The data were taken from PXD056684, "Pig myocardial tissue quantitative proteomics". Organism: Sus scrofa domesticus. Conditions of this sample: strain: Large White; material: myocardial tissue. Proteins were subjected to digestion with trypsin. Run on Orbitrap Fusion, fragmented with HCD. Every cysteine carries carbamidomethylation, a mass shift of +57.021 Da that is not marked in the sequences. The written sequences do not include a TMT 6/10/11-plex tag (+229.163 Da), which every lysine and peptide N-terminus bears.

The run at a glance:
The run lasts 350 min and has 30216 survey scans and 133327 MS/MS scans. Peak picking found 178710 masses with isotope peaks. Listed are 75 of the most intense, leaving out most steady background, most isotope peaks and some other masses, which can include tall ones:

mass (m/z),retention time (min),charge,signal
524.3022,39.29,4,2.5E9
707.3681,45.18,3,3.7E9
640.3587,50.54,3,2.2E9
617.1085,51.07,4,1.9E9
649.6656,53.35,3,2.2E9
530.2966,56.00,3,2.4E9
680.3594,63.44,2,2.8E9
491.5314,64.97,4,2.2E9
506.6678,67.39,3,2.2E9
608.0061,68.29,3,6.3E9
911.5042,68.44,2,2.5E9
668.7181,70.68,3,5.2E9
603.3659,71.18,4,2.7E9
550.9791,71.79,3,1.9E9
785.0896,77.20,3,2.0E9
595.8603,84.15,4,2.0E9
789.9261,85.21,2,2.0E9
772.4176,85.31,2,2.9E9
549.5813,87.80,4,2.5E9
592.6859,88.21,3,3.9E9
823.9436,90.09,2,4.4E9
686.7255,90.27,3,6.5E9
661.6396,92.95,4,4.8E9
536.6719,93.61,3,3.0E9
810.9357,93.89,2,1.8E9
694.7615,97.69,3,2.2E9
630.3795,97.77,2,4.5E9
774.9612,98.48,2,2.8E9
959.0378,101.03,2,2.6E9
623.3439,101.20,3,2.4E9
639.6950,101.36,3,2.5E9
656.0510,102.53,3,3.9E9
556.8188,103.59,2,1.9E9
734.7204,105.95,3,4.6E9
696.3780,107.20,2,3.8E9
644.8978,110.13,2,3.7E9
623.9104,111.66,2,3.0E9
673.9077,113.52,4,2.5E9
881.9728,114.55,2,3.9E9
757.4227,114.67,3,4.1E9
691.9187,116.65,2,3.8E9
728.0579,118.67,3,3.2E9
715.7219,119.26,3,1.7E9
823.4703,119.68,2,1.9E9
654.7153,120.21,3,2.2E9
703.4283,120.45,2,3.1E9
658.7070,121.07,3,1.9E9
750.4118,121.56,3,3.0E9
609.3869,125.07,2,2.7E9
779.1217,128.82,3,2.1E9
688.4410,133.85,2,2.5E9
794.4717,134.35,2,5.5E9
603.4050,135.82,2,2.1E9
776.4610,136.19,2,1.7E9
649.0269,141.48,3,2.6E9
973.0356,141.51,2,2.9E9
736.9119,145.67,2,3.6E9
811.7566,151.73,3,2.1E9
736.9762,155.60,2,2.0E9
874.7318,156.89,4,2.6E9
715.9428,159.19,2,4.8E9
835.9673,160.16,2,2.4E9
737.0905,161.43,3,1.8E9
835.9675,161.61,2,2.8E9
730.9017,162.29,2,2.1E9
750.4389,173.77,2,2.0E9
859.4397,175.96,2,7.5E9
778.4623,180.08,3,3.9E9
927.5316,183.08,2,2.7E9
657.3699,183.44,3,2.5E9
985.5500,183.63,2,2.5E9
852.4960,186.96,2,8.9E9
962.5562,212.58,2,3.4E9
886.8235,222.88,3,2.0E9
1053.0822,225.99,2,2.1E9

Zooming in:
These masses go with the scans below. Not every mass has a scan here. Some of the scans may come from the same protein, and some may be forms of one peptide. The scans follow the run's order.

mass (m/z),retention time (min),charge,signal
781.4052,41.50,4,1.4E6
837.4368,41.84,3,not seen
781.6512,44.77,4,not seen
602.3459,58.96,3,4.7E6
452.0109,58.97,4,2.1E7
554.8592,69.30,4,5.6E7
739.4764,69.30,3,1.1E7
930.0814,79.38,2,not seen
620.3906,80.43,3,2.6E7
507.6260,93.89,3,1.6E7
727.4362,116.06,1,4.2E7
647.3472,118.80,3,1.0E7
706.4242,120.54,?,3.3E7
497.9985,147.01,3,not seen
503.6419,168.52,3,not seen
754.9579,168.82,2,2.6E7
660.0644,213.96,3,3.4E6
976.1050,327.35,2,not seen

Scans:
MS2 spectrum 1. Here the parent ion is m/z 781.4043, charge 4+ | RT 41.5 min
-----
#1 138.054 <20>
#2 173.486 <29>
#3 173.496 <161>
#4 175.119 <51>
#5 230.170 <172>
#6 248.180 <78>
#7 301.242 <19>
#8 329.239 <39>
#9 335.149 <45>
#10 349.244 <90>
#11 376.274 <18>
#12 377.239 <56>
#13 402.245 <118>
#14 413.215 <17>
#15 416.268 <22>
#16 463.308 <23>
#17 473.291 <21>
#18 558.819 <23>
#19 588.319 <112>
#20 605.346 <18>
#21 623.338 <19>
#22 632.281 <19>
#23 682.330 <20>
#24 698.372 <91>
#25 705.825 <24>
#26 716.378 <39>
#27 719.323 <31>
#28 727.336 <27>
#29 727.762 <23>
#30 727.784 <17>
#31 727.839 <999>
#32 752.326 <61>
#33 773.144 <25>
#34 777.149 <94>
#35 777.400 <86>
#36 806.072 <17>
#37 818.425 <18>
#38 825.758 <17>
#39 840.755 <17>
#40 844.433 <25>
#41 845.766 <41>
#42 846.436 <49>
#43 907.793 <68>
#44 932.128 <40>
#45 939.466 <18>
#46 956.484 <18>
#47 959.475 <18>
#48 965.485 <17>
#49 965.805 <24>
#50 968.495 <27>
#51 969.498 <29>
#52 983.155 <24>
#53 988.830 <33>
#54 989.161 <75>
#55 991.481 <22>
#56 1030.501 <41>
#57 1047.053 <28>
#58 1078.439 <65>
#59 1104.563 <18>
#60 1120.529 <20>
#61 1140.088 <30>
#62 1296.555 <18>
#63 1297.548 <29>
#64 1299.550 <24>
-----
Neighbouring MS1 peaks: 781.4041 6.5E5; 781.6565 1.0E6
Assignments: y1 at 175.119 | cleaved tag at 230.170 | a1 at 301.242 | b1 at 329.239 | y4 at 402.245 | b2 at 416.268 | b3 at 473.291 | y8 2+ at 558.819 | b4 at 588.319 | y9 2+ at 623.338 | y14 3+ at 698.372 | b5 at 716.378 | parent-NH3 4+ at 777.149 | parent-NH3 4+ isotope at 777.400 | b6 at 844.433 | y18 3+ at 845.766 | b18 3+ at 907.793 | y21 3+ at 932.128 | b13 2+ at 939.466 | b8 at 1030.501 | y14 2+ at 1047.053 | y15 2+ at 1104.563 | y16 2+ at 1140.088
ID: VSGDQQADTEMKEEQKNDVAGR
Estimated confidence: confident
From: peptidylprolyl isomerase (A0A4X1ULG8)

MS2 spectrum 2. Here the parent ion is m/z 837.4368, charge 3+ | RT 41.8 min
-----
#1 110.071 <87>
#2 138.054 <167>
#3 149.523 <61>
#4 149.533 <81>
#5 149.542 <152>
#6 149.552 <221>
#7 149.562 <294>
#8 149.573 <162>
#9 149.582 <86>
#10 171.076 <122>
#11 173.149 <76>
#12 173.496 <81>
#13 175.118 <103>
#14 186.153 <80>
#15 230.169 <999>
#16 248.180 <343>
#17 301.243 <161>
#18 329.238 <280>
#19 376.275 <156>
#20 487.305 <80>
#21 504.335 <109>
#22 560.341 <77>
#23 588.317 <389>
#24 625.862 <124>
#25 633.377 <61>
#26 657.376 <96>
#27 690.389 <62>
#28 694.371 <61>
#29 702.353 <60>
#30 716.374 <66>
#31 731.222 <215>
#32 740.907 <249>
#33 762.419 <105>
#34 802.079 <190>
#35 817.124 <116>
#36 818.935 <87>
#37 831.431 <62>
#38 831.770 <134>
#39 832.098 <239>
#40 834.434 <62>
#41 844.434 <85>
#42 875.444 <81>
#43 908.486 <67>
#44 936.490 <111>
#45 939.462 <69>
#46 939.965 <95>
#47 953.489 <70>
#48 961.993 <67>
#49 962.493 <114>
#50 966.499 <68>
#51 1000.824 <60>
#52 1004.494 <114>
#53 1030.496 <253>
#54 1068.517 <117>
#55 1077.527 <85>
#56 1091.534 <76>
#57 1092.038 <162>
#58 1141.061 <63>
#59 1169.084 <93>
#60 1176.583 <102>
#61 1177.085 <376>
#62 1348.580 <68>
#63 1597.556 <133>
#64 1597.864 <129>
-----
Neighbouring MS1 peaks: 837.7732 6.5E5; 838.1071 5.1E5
Relative to scan 1, the neutral mass is about 612.30 Da lighter. Recurring here: scan 1's b1, b4, b5, b6, b8 and b13 2+. Shifted by that mass, divided by the ion's charge: scan 1's y14 2+ to 740.907 (y8 2+ here).
Assignments: cleaved tag at 230.169 | a1 at 301.243 | b1 at 329.238 | y1 at 376.275 | y2-NH3 at 487.305 | y2 at 504.335 | y5 2+ at 560.341 | b4 at 588.317 | y6 2+ at 625.862 | y3 at 633.377 | y7 2+ at 690.389 | b5 at 716.374 | y8 2+ at 740.907 | y4 at 762.419 | parent-H2O 3+ at 831.431 | parent-H2O 3+ isotope at 831.770 | parent-H2O 3+ 2nd isotope at 832.098 | b6 at 844.434 | b13 2+ at 939.462 | b13 2+ isotope at 939.965 | y12-NH3 2+ at 953.489 | y12 2+ at 961.993 | y12 2+ isotope at 962.493 | b8 at 1030.496 | y15 2+ at 1091.534 | y15 2+ isotope at 1092.038
ID: VSGDQQADTEMKEEQK
Estimated confidence: confident
From: peptidylprolyl isomerase (A0A4X1ULG8)

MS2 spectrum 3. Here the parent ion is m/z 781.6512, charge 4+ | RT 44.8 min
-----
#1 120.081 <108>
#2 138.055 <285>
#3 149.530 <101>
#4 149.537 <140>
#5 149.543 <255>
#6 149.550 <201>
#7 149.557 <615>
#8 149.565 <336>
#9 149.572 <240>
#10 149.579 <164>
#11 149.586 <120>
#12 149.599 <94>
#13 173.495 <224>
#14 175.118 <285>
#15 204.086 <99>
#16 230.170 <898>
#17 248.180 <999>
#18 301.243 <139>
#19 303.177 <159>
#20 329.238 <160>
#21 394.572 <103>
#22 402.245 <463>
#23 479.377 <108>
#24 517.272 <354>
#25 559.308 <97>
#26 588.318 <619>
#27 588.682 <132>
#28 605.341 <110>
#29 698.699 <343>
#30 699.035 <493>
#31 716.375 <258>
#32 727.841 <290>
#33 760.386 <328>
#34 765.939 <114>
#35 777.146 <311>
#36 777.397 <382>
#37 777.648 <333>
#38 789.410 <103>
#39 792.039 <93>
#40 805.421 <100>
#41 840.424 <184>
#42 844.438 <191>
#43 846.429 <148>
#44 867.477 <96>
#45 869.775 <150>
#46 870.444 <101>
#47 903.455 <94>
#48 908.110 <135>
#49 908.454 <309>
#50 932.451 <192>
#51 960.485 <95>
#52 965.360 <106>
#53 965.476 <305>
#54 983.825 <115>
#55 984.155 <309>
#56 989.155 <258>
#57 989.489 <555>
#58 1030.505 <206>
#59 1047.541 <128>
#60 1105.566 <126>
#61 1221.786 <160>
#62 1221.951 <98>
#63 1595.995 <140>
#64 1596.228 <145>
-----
Relative to scan 1, the neutral mass is about 0.99 Da heavier. Shared peaks include scan 1's b1, b4, b5, b6, b8, y1 and y4. Moved by the same mass, divided by the ion's charge: that scan's b18 3+ to 908.110, y8 2+ to 559.308, y14 2+ to 1047.541, y14 3+ to 698.699, y21 3+ to 932.451.
Assignments: y1 at 175.118 | cleaved tag at 230.170 | a1 at 301.243 | y3 at 303.177 | b1 at 329.238 | y4 at 402.245 | y5 at 517.272 | y8 2+ at 559.308 | b4 at 588.318 | y14 3+ at 698.699 | y14 3+ isotope at 699.035 | b5 at 716.375 | parent-H2O 4+ at 777.146 | parent-NH3 4+ at 777.397 | parent-NH3 4+ isotope at 777.648 | b6 at 844.438 | b17 3+ at 869.775 | b18 3+ at 908.110 | y21 3+ at 932.451 | b21 3+ at 983.825 | b21 3+ isotope at 984.155 | b8 at 1030.505 | y14 2+ at 1047.541
ID: VSGDQQADTEMKEEQKN(+0.98)DVAGR
Estimated confidence: probable
From: peptidylprolyl isomerase (A0A4X1ULG8)

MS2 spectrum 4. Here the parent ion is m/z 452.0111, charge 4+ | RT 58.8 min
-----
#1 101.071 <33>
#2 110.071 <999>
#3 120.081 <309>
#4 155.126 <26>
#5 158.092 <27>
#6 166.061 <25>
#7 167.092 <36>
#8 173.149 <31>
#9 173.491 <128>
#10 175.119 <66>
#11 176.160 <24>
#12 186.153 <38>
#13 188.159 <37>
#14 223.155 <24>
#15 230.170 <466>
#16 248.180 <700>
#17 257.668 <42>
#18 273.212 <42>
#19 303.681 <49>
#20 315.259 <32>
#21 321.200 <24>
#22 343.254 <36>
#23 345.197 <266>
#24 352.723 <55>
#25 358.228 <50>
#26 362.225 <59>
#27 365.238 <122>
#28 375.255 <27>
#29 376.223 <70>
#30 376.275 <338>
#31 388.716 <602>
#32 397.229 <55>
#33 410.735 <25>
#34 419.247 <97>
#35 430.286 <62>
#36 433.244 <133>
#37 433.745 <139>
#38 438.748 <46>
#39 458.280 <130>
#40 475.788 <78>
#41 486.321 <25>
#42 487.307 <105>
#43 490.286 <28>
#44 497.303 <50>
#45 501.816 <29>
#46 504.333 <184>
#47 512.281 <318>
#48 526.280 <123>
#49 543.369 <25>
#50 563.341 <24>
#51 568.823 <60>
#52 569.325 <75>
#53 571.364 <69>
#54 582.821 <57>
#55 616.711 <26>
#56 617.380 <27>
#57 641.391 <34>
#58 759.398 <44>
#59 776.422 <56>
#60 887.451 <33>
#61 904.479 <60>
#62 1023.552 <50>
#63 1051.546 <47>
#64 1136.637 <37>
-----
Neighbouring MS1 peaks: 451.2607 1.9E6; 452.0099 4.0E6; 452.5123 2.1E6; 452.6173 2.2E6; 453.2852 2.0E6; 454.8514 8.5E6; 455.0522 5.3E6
Assignments: Q immonium at 101.071 | H immonium at 110.071 | F immonium at 120.081 | cleaved tag at 230.170 | b2 2+ at 257.668 | y3 2+ at 321.200 | b1 at 358.228 | y1 at 376.275 | b4 2+ at 388.716 | y2-H2O at 486.321 | y2-NH3 at 487.307 | b2-NH3 at 497.303 | y2 at 504.333 | b6 2+ at 526.280 | b7 2+ at 582.821 | y3 at 641.391 | b4-NH3 at 759.398 | b4 at 776.422 | b5-NH3 at 887.451 | b5 at 904.479 | a6 at 1023.552 | b6 at 1051.546
ID: QRFDQFLHQK
Estimated confidence: confident
From: Receptor expression-enhancing protein (A0A4X1U2A9)

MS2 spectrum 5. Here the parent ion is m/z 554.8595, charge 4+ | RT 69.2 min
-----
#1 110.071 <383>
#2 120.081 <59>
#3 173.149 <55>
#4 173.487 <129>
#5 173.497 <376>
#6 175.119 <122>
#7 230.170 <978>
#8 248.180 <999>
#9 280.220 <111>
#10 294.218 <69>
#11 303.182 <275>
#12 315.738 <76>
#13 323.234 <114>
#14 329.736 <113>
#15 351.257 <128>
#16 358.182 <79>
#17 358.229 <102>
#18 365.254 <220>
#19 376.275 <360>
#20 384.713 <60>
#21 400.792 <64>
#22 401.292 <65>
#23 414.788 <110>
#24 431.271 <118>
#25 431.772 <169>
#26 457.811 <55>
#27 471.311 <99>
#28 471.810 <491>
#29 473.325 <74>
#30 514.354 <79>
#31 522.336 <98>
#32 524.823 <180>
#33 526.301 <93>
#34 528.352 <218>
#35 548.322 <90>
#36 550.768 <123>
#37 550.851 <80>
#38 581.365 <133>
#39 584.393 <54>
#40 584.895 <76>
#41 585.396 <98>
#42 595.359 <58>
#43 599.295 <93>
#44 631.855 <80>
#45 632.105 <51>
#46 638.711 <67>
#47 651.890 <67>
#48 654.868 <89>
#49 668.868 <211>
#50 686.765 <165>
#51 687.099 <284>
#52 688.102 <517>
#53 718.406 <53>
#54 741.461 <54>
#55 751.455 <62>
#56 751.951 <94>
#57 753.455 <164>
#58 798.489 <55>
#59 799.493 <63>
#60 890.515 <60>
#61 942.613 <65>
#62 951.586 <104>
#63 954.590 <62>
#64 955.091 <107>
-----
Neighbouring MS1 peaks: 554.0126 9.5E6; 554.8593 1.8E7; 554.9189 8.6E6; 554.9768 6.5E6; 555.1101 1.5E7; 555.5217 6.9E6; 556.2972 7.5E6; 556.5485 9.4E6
Assignments: cleaved tag at 230.170 | b1 2+ at 294.218 | b2 2+ at 329.736 | b3 2+ at 365.254 | y1 at 376.275 | b4 2+ at 414.788 | b5 2+ at 471.810 | y5 2+ at 524.823 | b6 2+ at 528.352 | y6 2+ at 581.365 | b7 2+ at 584.895 | b7 2+ isotope at 585.396 | b5 at 942.613
ID: KAAVNLLGEEKK
Estimated confidence: confident
From: Receptor expression-enhancing protein (A0A4X1U2A9)

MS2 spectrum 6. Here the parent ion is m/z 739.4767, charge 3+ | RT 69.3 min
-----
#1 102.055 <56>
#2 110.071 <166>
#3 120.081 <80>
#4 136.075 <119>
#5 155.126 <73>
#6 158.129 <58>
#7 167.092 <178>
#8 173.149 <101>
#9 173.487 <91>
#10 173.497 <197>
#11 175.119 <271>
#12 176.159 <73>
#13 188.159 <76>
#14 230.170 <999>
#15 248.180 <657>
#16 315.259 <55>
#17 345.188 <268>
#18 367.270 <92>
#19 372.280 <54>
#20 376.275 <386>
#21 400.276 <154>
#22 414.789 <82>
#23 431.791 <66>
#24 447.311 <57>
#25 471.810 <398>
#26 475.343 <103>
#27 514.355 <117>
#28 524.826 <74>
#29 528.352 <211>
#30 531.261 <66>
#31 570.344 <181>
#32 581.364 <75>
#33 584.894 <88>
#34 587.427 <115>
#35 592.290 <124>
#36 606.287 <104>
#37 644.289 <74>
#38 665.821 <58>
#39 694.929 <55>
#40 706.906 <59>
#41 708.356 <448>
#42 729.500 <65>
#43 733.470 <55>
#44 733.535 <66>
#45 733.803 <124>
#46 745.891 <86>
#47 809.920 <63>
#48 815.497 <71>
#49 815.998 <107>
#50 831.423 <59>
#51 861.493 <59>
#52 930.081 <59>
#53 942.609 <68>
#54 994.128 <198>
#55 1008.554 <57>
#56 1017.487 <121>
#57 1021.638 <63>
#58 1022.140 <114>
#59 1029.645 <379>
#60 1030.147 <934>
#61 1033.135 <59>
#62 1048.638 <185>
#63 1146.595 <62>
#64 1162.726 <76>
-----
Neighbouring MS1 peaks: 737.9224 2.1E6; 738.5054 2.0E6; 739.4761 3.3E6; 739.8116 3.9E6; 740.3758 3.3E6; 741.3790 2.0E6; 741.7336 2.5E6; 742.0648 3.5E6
The same neutral mass as scan 5, in a different charge state and at about the same time. The peaks in common include scan 5's b4 2+, b5, b5 2+, b6 2+, b7 2+, y1, y5 2+ and y6 2+.
Assignments: E immonium at 102.055 | cleaved tag at 230.170 | y2 2+ at 367.270 | y1 at 376.275 | b4 2+ at 414.789 | y3 2+ at 431.791 | b5 2+ at 471.810 | y5 2+ at 524.826 | b6 2+ at 528.352 | y6 2+ at 581.364 | b7 2+ at 584.894 | b1 at 587.427 | y8 2+ at 694.929 | b3 at 729.500 | parent-H2O 3+ at 733.470 | y2 at 733.535 | parent-NH3 3+ at 733.803 | y11 2+ at 815.497 | y11 2+ isotope at 815.998 | b5 at 942.609 | y5 at 1048.638
ID: KAAVNLLGEEKK
Estimated confidence: confident
From: Receptor expression-enhancing protein (A0A4X1U2A9)

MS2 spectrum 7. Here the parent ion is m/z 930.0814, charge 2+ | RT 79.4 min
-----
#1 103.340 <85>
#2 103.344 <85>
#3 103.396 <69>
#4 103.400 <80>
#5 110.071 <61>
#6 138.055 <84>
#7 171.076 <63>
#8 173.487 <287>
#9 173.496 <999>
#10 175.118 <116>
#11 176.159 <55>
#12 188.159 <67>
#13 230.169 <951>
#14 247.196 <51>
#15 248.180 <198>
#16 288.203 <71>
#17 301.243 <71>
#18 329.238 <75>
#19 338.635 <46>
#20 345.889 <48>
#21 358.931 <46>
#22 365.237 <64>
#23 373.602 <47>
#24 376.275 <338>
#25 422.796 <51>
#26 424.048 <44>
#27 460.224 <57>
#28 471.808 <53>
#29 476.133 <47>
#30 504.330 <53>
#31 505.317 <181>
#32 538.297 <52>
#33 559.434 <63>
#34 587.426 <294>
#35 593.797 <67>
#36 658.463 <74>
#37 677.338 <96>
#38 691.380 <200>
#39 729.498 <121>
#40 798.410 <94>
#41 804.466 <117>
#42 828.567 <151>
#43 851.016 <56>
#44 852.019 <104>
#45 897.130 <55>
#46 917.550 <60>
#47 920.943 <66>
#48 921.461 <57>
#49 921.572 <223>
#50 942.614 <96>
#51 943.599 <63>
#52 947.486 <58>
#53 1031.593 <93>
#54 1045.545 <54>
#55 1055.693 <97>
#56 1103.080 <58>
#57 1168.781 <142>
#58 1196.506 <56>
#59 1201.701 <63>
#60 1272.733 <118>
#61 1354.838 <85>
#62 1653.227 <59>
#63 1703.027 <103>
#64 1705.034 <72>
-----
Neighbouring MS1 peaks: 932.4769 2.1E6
Against scan 6, this peptide measures about 357.26 Da lighter. Recurring here: that scan's b1, b3, b5, b5 2+ and y1. Moved by the same mass: that scan's y5 to 691.380 (y4 here).
Assignments: cleaved tag at 230.169 | y1 at 376.275 | b5 2+ at 471.808 | y2 at 505.317 | a1 at 559.434 | b1 at 587.426 | b2 at 658.463 | y4 at 691.380 | b3 at 729.498 | y5 at 804.466 | b4 at 828.567 | y6 at 917.550 | parent-NH3 2+ at 921.572 | b5 at 942.614 | y7 at 1031.593 | b6 at 1055.693 | b7 at 1168.781 | y9 at 1201.701 | y10 at 1272.733 | b9 at 1354.838
ID: KAAVNLLGEEK
Estimated confidence: confident
From: Receptor expression-enhancing protein (A0A4X1U2A9)

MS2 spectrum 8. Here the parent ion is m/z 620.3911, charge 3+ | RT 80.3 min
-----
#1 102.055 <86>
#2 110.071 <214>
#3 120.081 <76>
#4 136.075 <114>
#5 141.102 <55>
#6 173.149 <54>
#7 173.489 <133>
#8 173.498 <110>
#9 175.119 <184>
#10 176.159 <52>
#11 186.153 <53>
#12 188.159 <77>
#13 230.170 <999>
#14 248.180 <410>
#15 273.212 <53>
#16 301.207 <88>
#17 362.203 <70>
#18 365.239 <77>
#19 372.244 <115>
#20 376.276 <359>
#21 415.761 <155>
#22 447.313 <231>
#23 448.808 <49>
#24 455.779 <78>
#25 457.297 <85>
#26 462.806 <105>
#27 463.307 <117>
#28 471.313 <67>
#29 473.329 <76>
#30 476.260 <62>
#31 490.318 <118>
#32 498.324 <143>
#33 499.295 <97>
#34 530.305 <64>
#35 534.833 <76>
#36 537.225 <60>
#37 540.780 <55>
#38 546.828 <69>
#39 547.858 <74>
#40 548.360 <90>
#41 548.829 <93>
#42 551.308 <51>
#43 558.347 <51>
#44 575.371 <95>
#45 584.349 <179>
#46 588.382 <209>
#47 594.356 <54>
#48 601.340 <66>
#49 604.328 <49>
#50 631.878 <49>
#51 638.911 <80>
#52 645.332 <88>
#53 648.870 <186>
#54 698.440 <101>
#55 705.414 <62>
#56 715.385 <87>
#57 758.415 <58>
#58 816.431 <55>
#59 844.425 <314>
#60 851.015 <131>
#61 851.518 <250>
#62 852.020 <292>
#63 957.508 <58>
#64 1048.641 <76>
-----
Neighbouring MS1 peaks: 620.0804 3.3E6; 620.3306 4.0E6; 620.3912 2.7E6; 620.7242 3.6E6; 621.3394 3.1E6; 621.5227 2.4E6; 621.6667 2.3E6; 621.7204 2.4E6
Against scan 6, the neutral mass is about 357.26 Da lighter. Shared peaks include that scan's y1 and y5. Moved by the same mass: scan 6's b3 to 372.244 (b2 here).
Assignments: E immonium at 102.055 | cleaved tag at 230.170 | a1 at 273.212 | b1 at 301.207 | b2 at 372.244 | y1 at 376.276 | b3 at 471.313 | b5 at 698.440 | b7-NH3 at 851.518 | y5 at 1048.641
ID: AAVNLLGEEKK
Estimated confidence: probable
From: Receptor expression-enhancing protein (A0A4X1U2A9)

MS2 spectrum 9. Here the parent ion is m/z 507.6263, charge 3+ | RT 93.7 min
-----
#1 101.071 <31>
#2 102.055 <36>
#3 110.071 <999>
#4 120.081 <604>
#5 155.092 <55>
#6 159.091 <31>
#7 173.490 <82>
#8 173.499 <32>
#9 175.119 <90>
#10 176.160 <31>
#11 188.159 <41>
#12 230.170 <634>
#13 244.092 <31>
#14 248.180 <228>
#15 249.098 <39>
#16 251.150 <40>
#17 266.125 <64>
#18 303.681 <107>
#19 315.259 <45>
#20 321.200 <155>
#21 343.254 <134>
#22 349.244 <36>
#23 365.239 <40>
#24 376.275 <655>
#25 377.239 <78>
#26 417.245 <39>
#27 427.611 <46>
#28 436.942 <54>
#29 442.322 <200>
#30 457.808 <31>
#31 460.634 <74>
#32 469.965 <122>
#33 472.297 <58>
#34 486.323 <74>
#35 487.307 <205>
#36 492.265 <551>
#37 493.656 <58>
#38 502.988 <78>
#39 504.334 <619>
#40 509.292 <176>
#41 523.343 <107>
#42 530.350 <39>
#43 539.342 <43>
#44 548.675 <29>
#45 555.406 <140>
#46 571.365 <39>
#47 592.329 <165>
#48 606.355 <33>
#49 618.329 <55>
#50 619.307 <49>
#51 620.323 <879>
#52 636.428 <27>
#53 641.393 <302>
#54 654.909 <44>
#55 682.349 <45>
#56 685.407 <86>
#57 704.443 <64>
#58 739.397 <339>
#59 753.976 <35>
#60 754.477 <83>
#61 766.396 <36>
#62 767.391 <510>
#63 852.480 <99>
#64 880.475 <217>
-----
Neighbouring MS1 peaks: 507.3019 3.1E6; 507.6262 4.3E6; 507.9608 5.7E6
Relative to scan 4, this peptide measures about 284.16 Da lighter. Shared peaks include that scan's y1, y2, y3 and y3 2+. Moved by the same mass: that scan's b4 to 492.265 (b2 here), b5 to 620.323 (b3 here), b6 to 767.391 (b4 here).
Assignments: Q immonium at 101.071 | H immonium at 110.071 | F immonium at 120.081 | cleaved tag at 230.170 | int. DQ at 244.092 | int. LH at 251.150 | int. HQ at 266.125 | y3 2+ at 321.200 | a1 at 349.244 | y1 at 376.275 | b1 at 377.239 | y2-H2O at 486.323 | y2-NH3 at 487.307 | b2 at 492.265 | y2 at 504.334 | a3 at 592.329 | b3 at 620.323 | y3 at 641.393 | a4 at 739.397 | y4 at 754.477 | b4 at 767.391 | a5 at 852.480 | b5 at 880.475
ID: FDQFLHQK
Estimated confidence: confident
From: Receptor expression-enhancing protein (A0A4X1U2A9)

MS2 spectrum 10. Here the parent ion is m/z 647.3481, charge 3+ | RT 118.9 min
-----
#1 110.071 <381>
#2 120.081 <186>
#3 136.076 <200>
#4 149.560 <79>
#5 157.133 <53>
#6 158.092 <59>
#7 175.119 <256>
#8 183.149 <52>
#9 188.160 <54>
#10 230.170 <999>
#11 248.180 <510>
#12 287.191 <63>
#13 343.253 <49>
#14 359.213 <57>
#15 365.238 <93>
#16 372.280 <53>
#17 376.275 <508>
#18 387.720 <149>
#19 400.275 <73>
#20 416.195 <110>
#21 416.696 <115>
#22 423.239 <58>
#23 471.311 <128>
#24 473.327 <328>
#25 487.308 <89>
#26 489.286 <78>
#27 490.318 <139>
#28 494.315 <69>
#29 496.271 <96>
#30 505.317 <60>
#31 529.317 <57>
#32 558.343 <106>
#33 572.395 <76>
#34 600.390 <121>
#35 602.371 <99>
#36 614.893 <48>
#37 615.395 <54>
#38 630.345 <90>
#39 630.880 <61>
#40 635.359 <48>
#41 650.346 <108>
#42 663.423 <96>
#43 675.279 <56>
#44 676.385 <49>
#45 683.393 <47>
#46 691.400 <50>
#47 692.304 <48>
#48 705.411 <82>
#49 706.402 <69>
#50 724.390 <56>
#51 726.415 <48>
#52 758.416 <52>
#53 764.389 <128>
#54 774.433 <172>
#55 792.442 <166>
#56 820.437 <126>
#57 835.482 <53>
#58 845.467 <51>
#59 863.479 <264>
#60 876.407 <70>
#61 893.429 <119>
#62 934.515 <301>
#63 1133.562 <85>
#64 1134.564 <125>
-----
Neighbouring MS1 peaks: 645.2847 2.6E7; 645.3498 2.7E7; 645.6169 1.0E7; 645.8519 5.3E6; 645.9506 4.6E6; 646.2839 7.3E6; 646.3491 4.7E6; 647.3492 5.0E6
Assignments: F immonium at 120.081 | cleaved tag at 230.170 | b1 at 343.253 | y1 at 376.275 | b2 at 471.311 | y2 at 490.318 | b3 at 558.343 | y3 at 650.346 | b4 at 705.411 | y4 at 764.389 | b5-H2O at 774.433 | b5 at 792.442 | a6 at 835.482 | b6-H2O at 845.467 | b6 at 863.479 | y5-NH3 at 876.407 | y5 at 893.429 | b7 at 934.515
ID: LQSFSAAIENCNK
Estimated confidence: confident
From: peptidylprolyl isomerase (A0A4X1ULG8)

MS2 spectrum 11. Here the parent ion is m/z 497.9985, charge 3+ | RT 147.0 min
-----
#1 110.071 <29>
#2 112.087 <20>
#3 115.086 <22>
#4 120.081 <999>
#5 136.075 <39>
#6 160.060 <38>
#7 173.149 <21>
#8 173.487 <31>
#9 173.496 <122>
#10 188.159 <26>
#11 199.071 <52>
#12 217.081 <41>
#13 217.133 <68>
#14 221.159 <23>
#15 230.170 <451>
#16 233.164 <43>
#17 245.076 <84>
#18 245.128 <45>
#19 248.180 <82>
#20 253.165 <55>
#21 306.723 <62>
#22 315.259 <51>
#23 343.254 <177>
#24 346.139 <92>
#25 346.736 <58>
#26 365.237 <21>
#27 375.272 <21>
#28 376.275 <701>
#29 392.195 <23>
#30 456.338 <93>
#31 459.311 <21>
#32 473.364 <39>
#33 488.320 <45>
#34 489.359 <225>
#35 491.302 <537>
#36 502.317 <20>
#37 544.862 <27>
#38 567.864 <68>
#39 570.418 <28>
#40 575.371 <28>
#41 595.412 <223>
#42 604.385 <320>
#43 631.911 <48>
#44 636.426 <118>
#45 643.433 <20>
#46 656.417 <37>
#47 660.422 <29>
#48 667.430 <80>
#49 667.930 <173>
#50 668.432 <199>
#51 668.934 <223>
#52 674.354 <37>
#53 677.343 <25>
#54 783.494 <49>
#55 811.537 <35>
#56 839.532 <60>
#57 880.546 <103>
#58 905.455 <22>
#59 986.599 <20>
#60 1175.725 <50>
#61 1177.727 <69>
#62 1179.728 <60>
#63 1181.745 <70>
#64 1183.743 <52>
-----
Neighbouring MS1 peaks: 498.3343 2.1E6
Assignments: R-NH3 immonium at 112.087 | F immonium at 120.081 | int. PF-CO at 217.133 | cleaved tag at 230.170 | int. PF at 245.128 | b3 2+ at 306.723 | a1 at 315.259 | b1 at 343.254 | b4-NH3 2+ at 346.736 | y1 at 376.275 | int. PFF at 392.195 | b2 at 456.338 | y2 at 489.359 | b6 2+ at 502.317 | y7 2+ at 575.371 | b3-NH3 at 595.412 | y3 at 636.426 | y4 at 783.494 | b5-NH3 at 839.532 | y5 at 880.546 | b6-NH3 at 986.599
ID: IIRPFFLK
Estimated confidence: confident
From: Receptor expression-enhancing protein (A0A4X1U2A9)

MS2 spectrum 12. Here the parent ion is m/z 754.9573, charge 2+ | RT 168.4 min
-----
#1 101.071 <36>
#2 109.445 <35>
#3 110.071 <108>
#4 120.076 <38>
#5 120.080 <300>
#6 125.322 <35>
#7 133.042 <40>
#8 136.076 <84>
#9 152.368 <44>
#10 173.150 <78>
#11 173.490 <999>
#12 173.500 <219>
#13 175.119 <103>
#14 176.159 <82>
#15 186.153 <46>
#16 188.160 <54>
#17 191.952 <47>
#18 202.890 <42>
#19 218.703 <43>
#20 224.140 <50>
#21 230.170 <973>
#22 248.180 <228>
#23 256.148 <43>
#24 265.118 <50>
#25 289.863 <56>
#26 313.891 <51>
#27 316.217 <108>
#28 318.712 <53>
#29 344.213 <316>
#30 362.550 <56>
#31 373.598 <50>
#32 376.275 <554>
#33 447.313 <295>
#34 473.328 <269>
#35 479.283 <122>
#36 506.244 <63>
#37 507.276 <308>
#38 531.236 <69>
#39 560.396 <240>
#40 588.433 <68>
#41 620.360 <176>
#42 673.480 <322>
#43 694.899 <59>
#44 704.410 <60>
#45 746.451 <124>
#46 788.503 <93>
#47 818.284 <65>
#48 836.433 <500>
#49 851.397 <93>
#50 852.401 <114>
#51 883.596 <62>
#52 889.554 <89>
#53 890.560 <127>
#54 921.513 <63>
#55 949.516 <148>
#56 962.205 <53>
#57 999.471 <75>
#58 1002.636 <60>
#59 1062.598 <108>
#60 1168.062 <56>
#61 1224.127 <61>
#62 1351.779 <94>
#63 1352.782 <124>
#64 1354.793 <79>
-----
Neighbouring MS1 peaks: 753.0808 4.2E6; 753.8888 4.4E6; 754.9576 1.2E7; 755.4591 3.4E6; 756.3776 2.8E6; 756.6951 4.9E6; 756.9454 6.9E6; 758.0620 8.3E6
Assignments: Y immonium at 136.076 | cleaved tag at 230.170 | a1 at 316.217 | b1 at 344.213 | y1 at 376.275 | y2 at 447.313 | a2 at 479.283 | b2 at 507.276 | y3 at 560.396 | b3 at 620.360 | y4 at 673.480 | parent-NH3 2+ at 746.451 | y5 at 788.503 | b5 at 836.433 | y6 at 889.554 | b6 at 949.516 | y7 at 1002.636 | b7 at 1062.598
ID: NYLTDILAK
Estimated confidence: confident
From: Receptor expression-enhancing protein (A0A4X1U2A9)

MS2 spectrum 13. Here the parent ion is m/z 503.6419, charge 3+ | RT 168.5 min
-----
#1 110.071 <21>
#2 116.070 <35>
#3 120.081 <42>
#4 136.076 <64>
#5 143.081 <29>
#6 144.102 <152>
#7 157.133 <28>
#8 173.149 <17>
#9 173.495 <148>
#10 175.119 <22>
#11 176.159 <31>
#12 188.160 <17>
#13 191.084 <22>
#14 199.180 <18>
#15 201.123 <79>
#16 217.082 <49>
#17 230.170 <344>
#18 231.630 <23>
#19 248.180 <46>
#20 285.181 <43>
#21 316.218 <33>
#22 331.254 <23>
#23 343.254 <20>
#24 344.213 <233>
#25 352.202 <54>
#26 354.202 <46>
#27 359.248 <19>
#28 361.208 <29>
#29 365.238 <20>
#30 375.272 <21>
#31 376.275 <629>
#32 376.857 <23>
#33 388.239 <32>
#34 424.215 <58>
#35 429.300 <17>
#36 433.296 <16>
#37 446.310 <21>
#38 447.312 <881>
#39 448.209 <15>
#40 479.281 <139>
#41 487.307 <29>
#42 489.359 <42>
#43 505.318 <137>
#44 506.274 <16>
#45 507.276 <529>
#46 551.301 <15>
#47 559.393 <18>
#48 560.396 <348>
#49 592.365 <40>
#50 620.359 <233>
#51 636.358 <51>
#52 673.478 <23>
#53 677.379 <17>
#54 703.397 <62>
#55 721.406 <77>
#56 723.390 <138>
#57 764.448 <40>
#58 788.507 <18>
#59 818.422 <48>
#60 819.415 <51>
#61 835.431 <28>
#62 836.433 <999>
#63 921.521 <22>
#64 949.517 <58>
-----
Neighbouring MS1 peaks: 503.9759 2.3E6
Same neutral mass as scan 12, in a different charge state and at about the same time. Shared peaks include that scan's b3, b5, b6, y1, y2, y3, y4 and y5.
Assignments: Y immonium at 136.076 | int. TD at 217.082 | cleaved tag at 230.170 | a1 at 316.218 | b1 at 344.213 | y1-NH3 at 359.248 | y1 at 376.275 | y2-H2O at 429.300 | y2 at 447.312 | a2 at 479.281 | b2 at 507.276 | y3 at 560.396 | a3 at 592.365 | b3 at 620.359 | y4 at 673.478 | b4-H2O at 703.397 | b4 at 721.406 | y5 at 788.507 | b5-H2O at 818.422 | b5-NH3 at 819.415 | b5 at 836.433 | a6 at 921.521 | b6 at 949.517
ID: NYLTDILAK
Estimated confidence: confident
From: Receptor expression-enhancing protein (A0A4X1U2A9)

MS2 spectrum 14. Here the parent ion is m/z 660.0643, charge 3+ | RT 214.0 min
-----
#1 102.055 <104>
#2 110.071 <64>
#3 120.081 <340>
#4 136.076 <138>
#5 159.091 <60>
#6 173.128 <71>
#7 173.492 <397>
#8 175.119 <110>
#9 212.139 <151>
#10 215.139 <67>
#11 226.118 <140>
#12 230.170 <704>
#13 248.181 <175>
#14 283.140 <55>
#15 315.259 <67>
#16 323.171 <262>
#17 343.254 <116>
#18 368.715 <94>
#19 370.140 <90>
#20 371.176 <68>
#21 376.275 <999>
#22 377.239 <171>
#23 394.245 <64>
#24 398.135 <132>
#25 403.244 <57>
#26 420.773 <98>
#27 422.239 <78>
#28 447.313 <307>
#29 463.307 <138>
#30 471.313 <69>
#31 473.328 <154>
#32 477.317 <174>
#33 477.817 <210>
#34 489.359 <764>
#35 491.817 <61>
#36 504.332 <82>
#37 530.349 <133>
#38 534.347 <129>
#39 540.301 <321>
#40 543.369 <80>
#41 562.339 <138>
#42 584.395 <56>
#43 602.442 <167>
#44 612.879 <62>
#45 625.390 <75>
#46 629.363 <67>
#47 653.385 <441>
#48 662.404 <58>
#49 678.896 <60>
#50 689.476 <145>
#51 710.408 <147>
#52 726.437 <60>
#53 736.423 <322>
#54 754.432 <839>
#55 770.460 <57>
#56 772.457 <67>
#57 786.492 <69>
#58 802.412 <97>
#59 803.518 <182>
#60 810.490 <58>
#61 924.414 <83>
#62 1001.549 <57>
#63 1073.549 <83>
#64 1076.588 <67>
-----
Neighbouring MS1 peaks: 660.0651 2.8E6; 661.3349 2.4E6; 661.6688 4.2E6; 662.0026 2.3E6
Assignments: F immonium at 120.081 | Y immonium at 136.076 | int. LT at 215.139 | int. PQ at 226.118 | cleaved tag at 230.170 | int. PPQ at 323.171 | y1 at 376.275 | b1 at 377.239 | int. PPQV at 422.239 | y2 at 489.359 | b2 at 540.301 | y3 at 602.442 | y9 2+ at 612.879 | a3 at 625.390 | b3 at 653.385 | y4 at 689.476 | a4 at 726.437 | b4-H2O at 736.423 | b4 at 754.432 | y5-NH3 at 786.492 | y5 at 803.518 | b7 at 1076.588
ID: FYLTPPQVNSILK
Estimated confidence: confident
From: [Pyruvate dehydrogenase [acetyl-transferring]]-phosphatase 1, mitochondrial (PDP1, A0A8D0SUB9)

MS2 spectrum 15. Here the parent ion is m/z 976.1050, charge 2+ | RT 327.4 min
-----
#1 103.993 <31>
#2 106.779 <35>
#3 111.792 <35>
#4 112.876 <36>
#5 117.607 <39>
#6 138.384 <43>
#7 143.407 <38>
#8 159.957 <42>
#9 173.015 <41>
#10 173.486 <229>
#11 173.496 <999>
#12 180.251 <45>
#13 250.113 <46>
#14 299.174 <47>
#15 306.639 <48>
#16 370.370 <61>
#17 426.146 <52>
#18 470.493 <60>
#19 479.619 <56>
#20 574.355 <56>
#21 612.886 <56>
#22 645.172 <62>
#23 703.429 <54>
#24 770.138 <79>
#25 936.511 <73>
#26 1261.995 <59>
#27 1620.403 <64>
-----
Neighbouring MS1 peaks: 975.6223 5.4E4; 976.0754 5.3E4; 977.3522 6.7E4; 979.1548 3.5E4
Assignments: nothing assigned
ID: no confident match

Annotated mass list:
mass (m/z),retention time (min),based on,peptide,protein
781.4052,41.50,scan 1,VSGDQQADTEMKEEQKNDVAGR,peptidylprolyl isomerase (A0A4X1ULG8)
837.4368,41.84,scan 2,VSGDQQADTEMKEEQK,peptidylprolyl isomerase (A0A4X1ULG8)
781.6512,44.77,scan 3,VSGDQQADTEMKEEQKN(+0.98)DVAGR,peptidylprolyl isomerase (A0A4X1ULG8)
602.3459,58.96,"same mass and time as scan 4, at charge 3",QRFDQFLHQK,Receptor expression-enhancing protein (A0A4X1U2A9)
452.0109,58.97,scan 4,QRFDQFLHQK,Receptor expression-enhancing protein (A0A4X1U2A9)
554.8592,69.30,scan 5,KAAVNLLGEEKK,Receptor expression-enhancing protein (A0A4X1U2A9)
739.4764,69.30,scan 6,KAAVNLLGEEKK,Receptor expression-enhancing protein (A0A4X1U2A9)
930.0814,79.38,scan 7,KAAVNLLGEEK,Receptor expression-enhancing protein (A0A4X1U2A9)
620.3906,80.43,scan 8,AAVNLLGEEKK,Receptor expression-enhancing protein (A0A4X1U2A9)
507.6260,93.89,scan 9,FDQFLHQK,Receptor expression-enhancing protein (A0A4X1U2A9)
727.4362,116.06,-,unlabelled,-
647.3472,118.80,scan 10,LQSFSAAIENCNK,peptidylprolyl isomerase (A0A4X1ULG8)
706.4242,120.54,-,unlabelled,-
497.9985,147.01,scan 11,IIRPFFLK,Receptor expression-enhancing protein (A0A4X1U2A9)
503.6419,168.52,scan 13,NYLTDILAK,Receptor expression-enhancing protein (A0A4X1U2A9)
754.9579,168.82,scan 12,NYLTDILAK,Receptor expression-enhancing protein (A0A4X1U2A9)
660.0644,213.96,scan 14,FYLTPPQVNSILK,PDP1
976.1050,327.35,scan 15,unlabelled,-

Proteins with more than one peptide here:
- Scans 1, 2, 3 and 10: 3 peptides of peptidylprolyl isomerase (A0A4X1ULG8). These scans cover residues 332-344 and 427-448 of its 462 residues.
- Scans 4, 5, 6, 7, 8, 9, 11, 12 and 13: 7 peptides of Receptor expression-enhancing protein (A0A4X1U2A9). These scans cover residues 7-25, 140-147 and 176-187 of its 189 residues.